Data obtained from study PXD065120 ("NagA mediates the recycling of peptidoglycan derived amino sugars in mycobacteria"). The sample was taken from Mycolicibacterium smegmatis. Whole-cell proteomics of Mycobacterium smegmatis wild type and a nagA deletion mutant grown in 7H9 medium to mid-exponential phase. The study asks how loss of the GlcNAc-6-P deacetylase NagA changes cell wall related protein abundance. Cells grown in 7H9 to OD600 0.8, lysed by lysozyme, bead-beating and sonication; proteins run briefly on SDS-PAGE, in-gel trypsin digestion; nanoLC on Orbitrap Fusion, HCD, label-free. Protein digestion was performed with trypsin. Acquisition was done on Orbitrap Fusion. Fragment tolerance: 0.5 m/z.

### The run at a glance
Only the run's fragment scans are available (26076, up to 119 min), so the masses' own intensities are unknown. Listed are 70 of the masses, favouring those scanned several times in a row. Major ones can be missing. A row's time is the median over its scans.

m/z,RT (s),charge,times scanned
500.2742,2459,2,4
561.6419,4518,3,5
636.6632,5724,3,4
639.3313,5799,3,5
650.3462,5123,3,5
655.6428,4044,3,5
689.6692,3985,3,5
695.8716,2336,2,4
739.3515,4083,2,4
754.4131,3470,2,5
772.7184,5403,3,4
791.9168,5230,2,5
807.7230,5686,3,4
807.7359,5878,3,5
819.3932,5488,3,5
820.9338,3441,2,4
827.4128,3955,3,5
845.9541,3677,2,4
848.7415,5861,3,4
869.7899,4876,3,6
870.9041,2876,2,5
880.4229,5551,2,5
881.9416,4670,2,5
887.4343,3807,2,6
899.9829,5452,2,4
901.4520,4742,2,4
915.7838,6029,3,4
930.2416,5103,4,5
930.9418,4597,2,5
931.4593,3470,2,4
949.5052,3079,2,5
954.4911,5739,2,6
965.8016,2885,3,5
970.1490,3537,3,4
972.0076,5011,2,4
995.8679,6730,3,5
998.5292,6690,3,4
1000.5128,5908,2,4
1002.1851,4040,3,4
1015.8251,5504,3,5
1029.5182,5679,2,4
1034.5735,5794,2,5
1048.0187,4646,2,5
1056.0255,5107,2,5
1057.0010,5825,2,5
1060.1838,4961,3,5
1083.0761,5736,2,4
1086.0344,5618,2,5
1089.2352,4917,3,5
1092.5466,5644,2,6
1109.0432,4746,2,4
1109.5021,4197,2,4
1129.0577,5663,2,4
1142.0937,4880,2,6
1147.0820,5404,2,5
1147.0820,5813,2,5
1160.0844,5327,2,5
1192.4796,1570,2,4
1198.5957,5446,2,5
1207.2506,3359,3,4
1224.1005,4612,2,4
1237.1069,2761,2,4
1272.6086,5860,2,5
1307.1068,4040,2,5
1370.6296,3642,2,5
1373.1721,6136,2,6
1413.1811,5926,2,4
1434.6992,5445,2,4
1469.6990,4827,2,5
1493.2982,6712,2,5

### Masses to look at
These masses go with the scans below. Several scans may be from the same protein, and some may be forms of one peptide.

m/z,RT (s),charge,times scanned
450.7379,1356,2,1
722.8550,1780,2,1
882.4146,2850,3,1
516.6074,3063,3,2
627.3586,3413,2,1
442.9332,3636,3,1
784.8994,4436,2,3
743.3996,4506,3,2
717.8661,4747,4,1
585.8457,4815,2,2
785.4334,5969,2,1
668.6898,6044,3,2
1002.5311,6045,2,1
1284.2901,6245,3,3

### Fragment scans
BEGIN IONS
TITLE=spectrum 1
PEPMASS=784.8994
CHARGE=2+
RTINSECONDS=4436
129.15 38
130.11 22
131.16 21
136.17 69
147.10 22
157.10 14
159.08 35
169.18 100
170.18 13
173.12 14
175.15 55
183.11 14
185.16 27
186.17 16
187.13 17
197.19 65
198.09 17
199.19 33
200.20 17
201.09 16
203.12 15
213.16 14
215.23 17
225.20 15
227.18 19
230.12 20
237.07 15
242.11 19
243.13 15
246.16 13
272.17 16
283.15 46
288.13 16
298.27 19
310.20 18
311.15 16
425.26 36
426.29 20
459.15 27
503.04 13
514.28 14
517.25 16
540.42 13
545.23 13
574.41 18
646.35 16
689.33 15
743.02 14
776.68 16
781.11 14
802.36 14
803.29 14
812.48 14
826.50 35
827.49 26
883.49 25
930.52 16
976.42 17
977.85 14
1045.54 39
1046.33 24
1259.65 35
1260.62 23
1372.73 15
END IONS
Assigned peaks:
m/z 175.15: y1 +R
m/z 459.15: y4 +VAN
m/z 574.41: y5 +D
m/z 689.33: y6 +D
m/z 802.36: y7 +L
m/z 930.52: y8 +Q
m/z 1045.54: y9 +D
m/z 1259.65: y11 +DV
m/z 1372.73: y12 +I
m/z 197.19: b2 +PV
m/z 310.20: b3 +I
m/z 425.26: b4 +D
m/z 157.10: y1-H2O
m/z 272.17: y2-NH3
m/z 169.18: a2
m/z 1260.62: y11 13C
Top hit: PVIDVDQLDDVANR
Confidence: very strong
From: SnoaL-like domain-containing protein (MSMEI_2021, I7FZB7)

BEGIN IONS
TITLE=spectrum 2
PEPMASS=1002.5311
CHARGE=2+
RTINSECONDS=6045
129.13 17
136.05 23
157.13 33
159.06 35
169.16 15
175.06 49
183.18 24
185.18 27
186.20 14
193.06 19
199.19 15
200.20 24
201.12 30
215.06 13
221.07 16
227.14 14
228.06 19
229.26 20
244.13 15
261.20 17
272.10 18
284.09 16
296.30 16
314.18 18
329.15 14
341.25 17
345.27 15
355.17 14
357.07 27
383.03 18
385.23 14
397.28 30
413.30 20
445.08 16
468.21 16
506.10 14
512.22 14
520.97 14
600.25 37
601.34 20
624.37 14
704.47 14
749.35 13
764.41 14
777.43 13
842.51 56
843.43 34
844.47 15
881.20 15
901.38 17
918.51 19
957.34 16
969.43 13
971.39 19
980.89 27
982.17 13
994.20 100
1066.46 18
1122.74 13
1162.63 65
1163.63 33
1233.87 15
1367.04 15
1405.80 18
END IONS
Assigned peaks:
m/z 175.06: y1 +R
m/z 600.25: y5
m/z 842.51: y7 +IE
m/z 957.34: y8 +D
m/z 272.10: b2 +RD
m/z 1162.63: b10
m/z 157.13: y1-H2O
m/z 228.06: y2-H2O
m/z 397.28: y4-NH3
m/z 355.17: b3-H2O
m/z 129.13: a1
m/z 244.13: a2
m/z 345.27: a3
m/z 136.05: Imm-Y
m/z 159.06: Imm-W
m/z 601.34: y5 13C
m/z 843.43: y7 13C
m/z 1163.63: b10 13C
Top hit: RDTVVYSILDIEWPAAR
Confidence: strong
From: GCN5-related N-acetyltransferase (MSMEI_5462, I7G8B8)

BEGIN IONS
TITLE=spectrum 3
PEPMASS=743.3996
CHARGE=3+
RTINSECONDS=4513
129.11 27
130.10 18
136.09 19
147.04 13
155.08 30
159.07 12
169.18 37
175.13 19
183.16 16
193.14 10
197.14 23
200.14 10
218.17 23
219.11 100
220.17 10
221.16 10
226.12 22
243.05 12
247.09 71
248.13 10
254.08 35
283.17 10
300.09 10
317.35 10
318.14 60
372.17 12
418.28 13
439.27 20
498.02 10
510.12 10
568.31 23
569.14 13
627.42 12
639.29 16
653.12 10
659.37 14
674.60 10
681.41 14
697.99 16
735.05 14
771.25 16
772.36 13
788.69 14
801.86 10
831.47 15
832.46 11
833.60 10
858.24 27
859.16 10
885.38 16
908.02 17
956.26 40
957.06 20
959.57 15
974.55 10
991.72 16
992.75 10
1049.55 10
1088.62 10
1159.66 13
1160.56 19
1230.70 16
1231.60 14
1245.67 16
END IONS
Assigned peaks:
m/z 147.04: y1 +K
m/z 218.17: y2 +A
m/z 317.35: y3 +V
m/z 418.28: y4 +T
m/z 659.37: y6 +QL
m/z 831.47: y8 +GD
m/z 959.57: y9 +K
m/z 1088.62: y10 +E
m/z 1159.66: y11 +A
m/z 1230.70: y12 +A
m/z 801.86: y15^2+ +EEI
m/z 858.24: y16^2+ +L
m/z 956.26: y18^2+ +PV
m/z 991.72: y19^2+ +A
m/z 247.09: b2 +M(ox)V
m/z 318.14: b3 +A
m/z 627.42: b6 +PVL
m/z 885.38: b8 +EE
m/z 129.11: y1-H2O
m/z 200.14: y2-H2O
m/z 219.11: a2
m/z 300.09: b3-H2O or y3-NH3
m/z 1231.60: y12 13C
Top hit: M(ox)VAPVLEEIAAEKGDQLTVAK
Confidence: very strong
From: Thioredoxin (trxA, I7GGS5)

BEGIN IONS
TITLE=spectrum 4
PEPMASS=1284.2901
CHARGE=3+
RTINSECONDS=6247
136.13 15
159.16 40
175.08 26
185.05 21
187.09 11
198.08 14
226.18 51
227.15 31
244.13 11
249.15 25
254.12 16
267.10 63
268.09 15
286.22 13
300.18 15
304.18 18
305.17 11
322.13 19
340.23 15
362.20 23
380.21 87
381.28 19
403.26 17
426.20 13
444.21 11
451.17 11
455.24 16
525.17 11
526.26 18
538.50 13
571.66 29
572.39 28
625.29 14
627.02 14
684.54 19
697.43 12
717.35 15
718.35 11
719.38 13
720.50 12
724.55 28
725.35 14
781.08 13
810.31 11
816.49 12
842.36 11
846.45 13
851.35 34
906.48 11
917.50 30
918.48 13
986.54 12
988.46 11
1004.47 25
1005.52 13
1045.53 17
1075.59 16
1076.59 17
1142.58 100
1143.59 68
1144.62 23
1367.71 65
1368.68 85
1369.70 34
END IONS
Assigned peaks:
m/z 175.08: y1 +R
m/z 304.18: y2 +E
m/z 403.26: y3 +V
m/z 717.35: y5 +QW
m/z 846.45: y6 +E
m/z 917.50: y7 +A
m/z 988.46: y8 +A
m/z 1045.53: y9 +G
m/z 1142.58: y10 +P
m/z 1367.71: y12 +PQ
m/z 684.54: y12^2+
m/z 267.10: b2 +EH
m/z 380.21: b3 +I
m/z 719.38: b6 +PEI
m/z 1004.47: b9 +DAV
m/z 1075.59: b10 +A
m/z 538.50: b10^2+
m/z 724.55: b14^2+
m/z 781.08: b15^2+ +L
m/z 286.22: y2-H2O
m/z 249.15: b2-H2O
m/z 362.20: b3-H2O
m/z 816.49: b7-H2O
m/z 986.54: b9-H2O
m/z 136.13: Imm-Y
m/z 159.16: Imm-W
m/z 381.28: b3 13C
m/z 918.48: y7 13C
m/z 1005.52: b9 13C
m/z 1143.59: y10 13C
Top hit: EHIPEIDAVAADGELGTLWYTTTPQPGAAEQWVER
Confidence: very strong
From: GCN5-related N-acetyltransferase (MSMEI_5462, I7G8B8)

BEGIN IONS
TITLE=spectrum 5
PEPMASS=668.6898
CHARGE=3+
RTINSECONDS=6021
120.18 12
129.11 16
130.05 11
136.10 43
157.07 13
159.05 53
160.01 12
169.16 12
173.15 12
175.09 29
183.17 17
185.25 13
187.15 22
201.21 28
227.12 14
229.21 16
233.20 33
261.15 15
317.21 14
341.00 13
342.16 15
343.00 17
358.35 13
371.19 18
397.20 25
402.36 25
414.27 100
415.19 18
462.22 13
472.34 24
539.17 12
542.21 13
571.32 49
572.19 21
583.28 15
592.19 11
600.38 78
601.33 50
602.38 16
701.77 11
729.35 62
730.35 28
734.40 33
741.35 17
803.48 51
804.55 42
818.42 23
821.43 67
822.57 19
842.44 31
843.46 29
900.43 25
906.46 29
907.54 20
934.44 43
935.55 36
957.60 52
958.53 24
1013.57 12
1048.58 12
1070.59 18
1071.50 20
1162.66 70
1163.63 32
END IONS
Same neutral mass as scan 2, at another charge and at about the same time. Shared peaks include that scan's b10, y1, y5, y7 and y8.
Assigned peaks:
m/z 175.09: y1 +R
m/z 317.21: y3 +AA
m/z 414.27: y4 +P
m/z 600.38: y5 +W
m/z 729.35: y6 +E
m/z 842.44: y7 +I
m/z 957.60: y8 +D
m/z 1070.59: y9 +L
m/z 187.15: b3^2+ +RDT
m/z 472.34: b4 +V
m/z 571.32: b5 +V
m/z 734.40: b6 +Y
m/z 821.43: b7 +S
m/z 934.44: b8 +I
m/z 1162.66: b10 +LD
m/z 397.20: y4-NH3
m/z 129.11: a1
m/z 583.28: y5-NH3 or y10-H2O^2+
m/z 136.10: Imm-Y
m/z 159.05: Imm-W
m/z 415.19: y4 13C
m/z 572.19: b5 13C
m/z 730.35: y6 13C
m/z 822.57: b7 13C
m/z 958.53: y8 13C
m/z 1163.63: b10 13C
Top hit: RDTVVYSILDIEWPAAR
Confidence: very strong
From: GCN5-related N-acetyltransferase (MSMEI_5462, I7G8B8)

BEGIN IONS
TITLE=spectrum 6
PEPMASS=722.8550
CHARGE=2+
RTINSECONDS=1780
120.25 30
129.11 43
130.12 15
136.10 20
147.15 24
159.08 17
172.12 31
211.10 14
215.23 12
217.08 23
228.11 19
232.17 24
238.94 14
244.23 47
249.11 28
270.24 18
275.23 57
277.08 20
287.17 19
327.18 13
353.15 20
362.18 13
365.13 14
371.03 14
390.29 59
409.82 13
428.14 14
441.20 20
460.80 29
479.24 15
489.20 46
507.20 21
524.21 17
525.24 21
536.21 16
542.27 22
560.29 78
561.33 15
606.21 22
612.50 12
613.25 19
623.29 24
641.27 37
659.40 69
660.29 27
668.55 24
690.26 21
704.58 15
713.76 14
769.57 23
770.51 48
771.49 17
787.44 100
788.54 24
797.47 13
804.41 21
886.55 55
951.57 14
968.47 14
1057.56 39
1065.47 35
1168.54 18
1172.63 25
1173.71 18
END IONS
Assigned peaks:
m/z 147.15: y1 +K
m/z 275.23: y3 +GA
m/z 390.29: y4 +D
m/z 489.20: y5 +V
m/z 560.29: y6 +A
m/z 659.40: y7 +V
m/z 787.44: y8 +Q
m/z 886.55: y9 +V
m/z 1057.56: y11 +GN
m/z 1172.63: y12 +D
m/z 172.12: b2 +NG
m/z 129.11: y1-H2O
m/z 428.14: b5-NH3
m/z 641.27: b7-NH3
m/z 542.27: b6-NH3 or y6-H2O
m/z 713.76: parent-H2O^2+
m/z 561.33: y6 13C
m/z 660.29: y7 13C
m/z 788.54: y8 13C
m/z 1173.71: y12 13C
Top hit: NGTDGNVQVAVDGAK
Confidence: very strong
From: Phospho-2-dehydro-3-deoxyheptonate aldolase (MSMEI_2729, I7G0N8)

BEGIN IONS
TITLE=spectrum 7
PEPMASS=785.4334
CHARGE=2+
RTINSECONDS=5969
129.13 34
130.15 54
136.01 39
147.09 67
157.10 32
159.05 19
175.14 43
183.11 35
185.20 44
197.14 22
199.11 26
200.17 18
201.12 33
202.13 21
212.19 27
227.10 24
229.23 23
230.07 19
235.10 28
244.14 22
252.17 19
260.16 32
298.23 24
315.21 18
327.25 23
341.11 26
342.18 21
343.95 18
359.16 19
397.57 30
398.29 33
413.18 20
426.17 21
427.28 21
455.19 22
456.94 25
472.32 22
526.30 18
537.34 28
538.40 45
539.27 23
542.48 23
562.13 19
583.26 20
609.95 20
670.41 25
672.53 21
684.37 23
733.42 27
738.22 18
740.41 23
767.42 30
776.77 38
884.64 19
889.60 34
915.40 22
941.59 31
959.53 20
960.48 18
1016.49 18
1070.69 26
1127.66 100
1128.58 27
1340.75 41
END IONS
Assigned peaks:
m/z 175.14: y1 +R
m/z 359.16: y3 +LA
m/z 472.32: y4 +L
m/z 672.53: y6 +AE
m/z 884.64: y8 +VL
m/z 941.59: y9 +G
m/z 1070.69: y10 +E
m/z 1127.66: y11 +G
m/z 1340.75: y14 +GGV
m/z 343.95: b4
m/z 157.10: y1-H2O
m/z 229.23: y2-NH3
m/z 341.11: y3-H2O
m/z 212.19: b2-H2O
m/z 327.25: b4-NH3
m/z 426.17: b5-NH3
m/z 767.42: b9-H2O or y7-H2O
m/z 776.77: parent-H2O^2+
m/z 1128.58: y11 13C
Top hit: QTGGVGEGVLAELLAR
Confidence: very strong
From: Transketolase, central region (MSMEG_2467, A0QV69)

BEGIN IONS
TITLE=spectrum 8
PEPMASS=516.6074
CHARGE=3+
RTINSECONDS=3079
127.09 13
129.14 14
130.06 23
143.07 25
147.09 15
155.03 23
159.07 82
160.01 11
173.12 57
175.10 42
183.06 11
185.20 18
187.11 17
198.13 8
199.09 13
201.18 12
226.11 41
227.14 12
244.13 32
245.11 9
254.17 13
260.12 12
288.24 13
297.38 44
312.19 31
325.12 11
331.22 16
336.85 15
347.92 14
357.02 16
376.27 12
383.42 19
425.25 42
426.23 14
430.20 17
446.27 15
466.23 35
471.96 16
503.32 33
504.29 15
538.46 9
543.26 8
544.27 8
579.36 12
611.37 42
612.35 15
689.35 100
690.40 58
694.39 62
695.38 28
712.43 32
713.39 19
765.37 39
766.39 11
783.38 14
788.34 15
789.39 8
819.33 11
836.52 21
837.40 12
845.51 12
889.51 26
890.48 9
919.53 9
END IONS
Assigned peaks:
m/z 175.10: y1 +R
m/z 312.19: y2 +H
m/z 425.25: y3 +L
m/z 611.37: y4 +W
m/z 712.43: y5 +T
m/z 783.38: y6 +A
m/z 254.17: b2 +RP
m/z 466.23: b4 +PD
m/z 579.36: b5 +L
m/z 694.39: b6 +D
m/z 347.92: b6^2+
m/z 765.37: b7 +A
m/z 836.52: b8 +A
m/z 129.14: a1
m/z 226.11: a2
m/z 383.42: b7^2+ or y6-H2O^2+
m/z 159.07: Imm-W
m/z 426.23: y3 13C
m/z 612.35: y4 13C
m/z 713.39: y5 13C
m/z 766.39: b7 13C
m/z 837.40: b8 13C
Top hit: RPPDLDAATWLHR
Confidence: very strong
From: EthD domain-containing protein (MSMEI_3487, I7FEQ8)

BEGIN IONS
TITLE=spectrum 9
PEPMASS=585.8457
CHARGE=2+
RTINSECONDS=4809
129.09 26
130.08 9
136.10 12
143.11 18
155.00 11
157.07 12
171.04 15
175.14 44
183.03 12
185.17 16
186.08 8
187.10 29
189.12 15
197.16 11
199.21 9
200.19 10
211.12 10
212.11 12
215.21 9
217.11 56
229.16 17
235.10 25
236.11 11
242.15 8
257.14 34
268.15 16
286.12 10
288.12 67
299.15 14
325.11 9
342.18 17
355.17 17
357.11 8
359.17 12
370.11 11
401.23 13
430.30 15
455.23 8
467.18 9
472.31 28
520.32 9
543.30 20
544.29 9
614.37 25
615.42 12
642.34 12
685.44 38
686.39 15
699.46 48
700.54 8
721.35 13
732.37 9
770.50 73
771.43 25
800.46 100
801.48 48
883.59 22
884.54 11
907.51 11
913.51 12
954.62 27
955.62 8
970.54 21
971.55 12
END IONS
Assigned peaks:
m/z 175.14: y1 +R
m/z 472.31: y4 +ALL
m/z 699.46: y6 +NI
m/z 770.50: y7 +A
m/z 883.59: y8 +L
m/z 954.62: y9 +A
m/z 217.11: b2 +TD
m/z 189.12: a2
m/z 288.12: b3 or y2
m/z 401.23: b4 or y3
m/z 700.54: y6 13C
m/z 771.43: y7 13C
m/z 884.54: y8 13C
m/z 955.62: y9 13C
Top hit: TDALANIALLR
Confidence: very strong
From: EthD domain-containing protein (MSMEI_3487, I7FEQ8)

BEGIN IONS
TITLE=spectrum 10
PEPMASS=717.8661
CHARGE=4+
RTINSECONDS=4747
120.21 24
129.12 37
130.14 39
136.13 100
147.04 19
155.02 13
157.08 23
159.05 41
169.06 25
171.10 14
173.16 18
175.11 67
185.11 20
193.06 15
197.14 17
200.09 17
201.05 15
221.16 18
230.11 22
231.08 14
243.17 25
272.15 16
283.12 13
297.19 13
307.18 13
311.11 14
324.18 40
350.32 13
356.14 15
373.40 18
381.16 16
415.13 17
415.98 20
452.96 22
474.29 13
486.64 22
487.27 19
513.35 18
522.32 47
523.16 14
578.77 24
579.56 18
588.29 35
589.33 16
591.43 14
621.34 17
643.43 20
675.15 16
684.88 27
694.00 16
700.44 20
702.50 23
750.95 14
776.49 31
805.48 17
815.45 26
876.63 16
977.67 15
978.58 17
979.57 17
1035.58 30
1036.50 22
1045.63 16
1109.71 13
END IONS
Assigned peaks:
m/z 175.11: y1 +R
m/z 373.40: y3 +VV
m/z 474.29: y4 +T
m/z 588.29: y5 +N
m/z 815.45: y7 +VQ
m/z 978.58: y8 +Y
m/z 1035.58: y9 +G
m/z 324.18: b2 +WH
m/z 776.49: b6
m/z 522.32: b9^2+ +PVA
m/z 578.77: b10^2+ +I
m/z 643.43: b11^2+ +E
m/z 694.00: b12^2+ +T
m/z 157.08: y1-H2O
m/z 684.88: b12-H2O^2+
m/z 120.21: Imm-F
m/z 136.13: Imm-Y
m/z 159.05: Imm-W
m/z 589.33: y5 13C
m/z 1036.50: y9 13C
Top hit: WHVDHTPVAIETQATFGYVQNTVVR
Confidence: very strong
From: EthD domain-containing protein (MSMEI_3487, I7FEQ8)

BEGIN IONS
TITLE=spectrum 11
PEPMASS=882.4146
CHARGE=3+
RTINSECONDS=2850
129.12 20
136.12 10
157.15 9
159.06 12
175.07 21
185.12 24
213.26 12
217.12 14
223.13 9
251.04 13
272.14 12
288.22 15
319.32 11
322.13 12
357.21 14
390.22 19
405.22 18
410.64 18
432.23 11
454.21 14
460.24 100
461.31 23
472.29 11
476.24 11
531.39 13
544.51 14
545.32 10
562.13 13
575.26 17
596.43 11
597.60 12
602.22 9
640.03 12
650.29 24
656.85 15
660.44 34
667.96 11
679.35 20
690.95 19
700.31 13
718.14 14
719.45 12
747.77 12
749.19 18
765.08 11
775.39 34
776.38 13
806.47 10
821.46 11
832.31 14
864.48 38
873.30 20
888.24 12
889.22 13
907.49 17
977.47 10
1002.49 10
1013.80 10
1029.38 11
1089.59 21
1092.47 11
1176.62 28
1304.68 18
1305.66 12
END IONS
Assigned peaks:
m/z 175.07: y1 +R
m/z 460.24: y4 +PTS
m/z 660.44: y6 +TV
m/z 775.39: y7 +D
m/z 1002.49: y9 +NI
m/z 1089.59: y10 +S
m/z 1176.62: y11 +S
m/z 1304.68: y13 +GA
m/z 432.23: b3 +RM(ox)Q
m/z 650.29: b5 +AM(ox)
m/z 410.64: b7^2+ +VA
m/z 907.49: b8 +S
m/z 454.21: b8^2+
m/z 700.31: b13^2+
m/z 157.15: y1-H2O
m/z 690.95: b13-H2O^2+
m/z 129.12: a1
m/z 461.31: y4 13C
m/z 776.38: y7 13C
m/z 1305.66: y13 13C
Top hit: RM(ox)QAM(ox)VASTDAFGASSNIDTVPTSR
Confidence: very strong
From: EthD domain-containing protein (MSMEI_3487, I7FEQ8)

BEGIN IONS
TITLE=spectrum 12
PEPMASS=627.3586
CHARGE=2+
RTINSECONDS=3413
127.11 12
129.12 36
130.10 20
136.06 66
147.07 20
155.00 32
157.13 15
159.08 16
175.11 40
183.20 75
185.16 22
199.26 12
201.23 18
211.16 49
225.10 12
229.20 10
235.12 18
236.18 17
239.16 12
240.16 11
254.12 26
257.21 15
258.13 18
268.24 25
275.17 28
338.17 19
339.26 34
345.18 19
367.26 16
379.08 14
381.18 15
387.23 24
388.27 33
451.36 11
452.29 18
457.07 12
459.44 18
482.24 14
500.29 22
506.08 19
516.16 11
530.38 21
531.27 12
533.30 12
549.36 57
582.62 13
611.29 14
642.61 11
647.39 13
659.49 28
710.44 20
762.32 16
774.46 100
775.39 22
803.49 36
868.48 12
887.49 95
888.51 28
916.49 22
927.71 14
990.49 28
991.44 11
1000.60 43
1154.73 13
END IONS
Assigned peaks:
m/z 147.07: y1 +K
m/z 275.17: y2 +Q
m/z 388.27: y3 +L
m/z 459.44: y4 +A
m/z 530.38: y5 +A
m/z 659.49: y6 +E
m/z 774.46: y7 +D
m/z 887.49: y8 +I
m/z 1000.60: y9 +L
m/z 549.36: y10^2+ +P
m/z 1154.73: y11 +G
m/z 157.13: b2 +VG
m/z 254.12: b3 +P
m/z 367.26: b4 +L
m/z 257.21: y2-H2O
m/z 258.13: y2-NH3
m/z 129.12: a2
m/z 339.26: a4
m/z 452.29: a5
m/z 775.39: y7 13C
m/z 888.51: y8 13C
Top hit: VGPLIDEAALQK
Confidence: very strong
From: [NADP+] succinate-semialdehyde dehydrogenase (MSMEG_2488, A0QV89)

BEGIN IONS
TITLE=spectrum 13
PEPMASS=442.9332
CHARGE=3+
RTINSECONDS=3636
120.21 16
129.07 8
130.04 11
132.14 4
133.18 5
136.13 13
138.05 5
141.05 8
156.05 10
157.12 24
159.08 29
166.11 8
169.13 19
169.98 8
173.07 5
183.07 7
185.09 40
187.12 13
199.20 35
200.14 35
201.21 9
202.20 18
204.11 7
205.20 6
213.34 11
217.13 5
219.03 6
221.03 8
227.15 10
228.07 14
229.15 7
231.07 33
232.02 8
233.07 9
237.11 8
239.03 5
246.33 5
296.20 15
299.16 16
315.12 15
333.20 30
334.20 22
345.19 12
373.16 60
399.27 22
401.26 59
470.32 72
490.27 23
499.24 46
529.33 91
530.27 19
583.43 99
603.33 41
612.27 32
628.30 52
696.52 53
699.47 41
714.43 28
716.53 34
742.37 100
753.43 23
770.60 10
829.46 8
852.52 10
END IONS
Against scan 9, the neutral mass is about 156.10 Da heavier. Recurring here: that scan's y6 and y7. Shifted by that mass: scan 9's b2 to 373.16 (b3 here).
Assigned peaks:
m/z 401.26: y3 +LLR
m/z 699.47: y6 +NIA
m/z 770.60: y7 +A
m/z 130.04: b2^2+ +RT
m/z 373.16: b3 +D
m/z 187.12: b3^2+
m/z 628.30: b6 +ALA
m/z 315.12: b6^2+
m/z 742.37: b7 +N
m/z 157.12: y1-H2O
m/z 753.43: y7-NH3
m/z 129.07: a1
m/z 345.19: a3
Top hit: RTDALANIALLR
Confidence: very strong
From: EthD domain-containing protein (MSMEI_3487, I7FEQ8)

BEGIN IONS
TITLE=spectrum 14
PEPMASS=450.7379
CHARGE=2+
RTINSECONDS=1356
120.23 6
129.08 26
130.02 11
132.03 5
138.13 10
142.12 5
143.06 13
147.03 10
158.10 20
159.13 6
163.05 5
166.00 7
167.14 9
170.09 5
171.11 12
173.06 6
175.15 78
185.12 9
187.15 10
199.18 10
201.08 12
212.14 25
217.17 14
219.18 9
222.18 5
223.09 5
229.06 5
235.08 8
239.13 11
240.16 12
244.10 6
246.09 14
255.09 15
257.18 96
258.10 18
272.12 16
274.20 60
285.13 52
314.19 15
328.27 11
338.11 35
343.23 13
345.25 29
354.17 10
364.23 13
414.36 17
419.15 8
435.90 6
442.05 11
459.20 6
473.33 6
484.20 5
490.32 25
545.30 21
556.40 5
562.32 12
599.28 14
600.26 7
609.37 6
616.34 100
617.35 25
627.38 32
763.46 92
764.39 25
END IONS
Assigned peaks:
m/z 175.15: y1 +R
m/z 274.20: y2 +V
m/z 345.25: y3 +A
m/z 545.30: y5 +AE
m/z 616.34: y6 +A
m/z 763.46: y7 +F
m/z 285.13: b2 +HF
m/z 556.40: b5 +AAE
m/z 627.38: b6 +A
m/z 158.10: y1-NH3
m/z 338.11: b3-H2O
m/z 609.37: b6-H2O
m/z 257.18: a2
m/z 328.27: a3 or y3-NH3
m/z 599.28: a6 or y6-NH3
m/z 120.23: Imm-F
m/z 617.35: y6 13C
m/z 764.39: y7 13C
Top hit: HFAAEAVR
Confidence: very strong
From: [NADP+] succinate-semialdehyde dehydrogenase (MSMEG_2488, A0QV89)

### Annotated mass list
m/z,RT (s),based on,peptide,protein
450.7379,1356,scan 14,HFAAEAVR,[NADP+] succinate-semialdehyde dehydrogenase (A0QV89)
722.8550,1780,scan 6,NGTDGNVQVAVDGAK,Phospho-2-dehydro-3-deoxyheptonate aldolase (I7G0N8)
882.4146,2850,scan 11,RM(ox)QAM(ox)VASTDAFGASSNIDTVPTSR,EthD domain-containing protein (I7FEQ8)
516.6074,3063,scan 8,RPPDLDAATWLHR,EthD domain-containing protein (I7FEQ8)
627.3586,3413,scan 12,VGPLIDEAALQK,[NADP+] succinate-semialdehyde dehydrogenase (A0QV89)
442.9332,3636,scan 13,RTDALANIALLR,EthD domain-containing protein (I7FEQ8)
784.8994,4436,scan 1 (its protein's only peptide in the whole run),PVIDVDQLDDVANR,SnoaL-like domain-containing protein (I7FZB7) (rests on one peptide)
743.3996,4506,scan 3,M(ox)VAPVLEEIAAEKGDQLTVAK,trxA
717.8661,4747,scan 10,WHVDHTPVAIETQATFGYVQNTVVR,EthD domain-containing protein (I7FEQ8)
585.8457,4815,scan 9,TDALANIALLR,EthD domain-containing protein (I7FEQ8)
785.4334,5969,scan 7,QTGGVGEGVLAELLAR,"Transketolase, central region (A0QV69)"
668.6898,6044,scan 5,RDTVVYSILDIEWPAAR,GCN5-related N-acetyltransferase (I7G8B8)
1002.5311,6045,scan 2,RDTVVYSILDIEWPAAR,GCN5-related N-acetyltransferase (I7G8B8)
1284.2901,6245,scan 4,EHIPEIDAVAADGELGTLWYTTTPQPGAAEQWVER,GCN5-related N-acetyltransferase (I7G8B8)

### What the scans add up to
- Scans 2, 4 and 5: 2 peptides of GCN5-related N-acetyltransferase (MSMEI_5462, I7G8B8). These scans cover residues 24-58 and 171-187 of its 201 residues.
- Scans 8, 9, 10, 11 and 13: 5 peptides of EthD domain-containing protein (MSMEI_3487, I7FEQ8). These scans cover residues 115-164 and 204-228 of its 247 residues.
- Scans 12 and 14: 2 peptides of [NADP+] succinate-semialdehyde dehydrogenase (MSMEG_2488, A0QV89). These scans cover residues 121-128 and 332-343 of its 486 residues.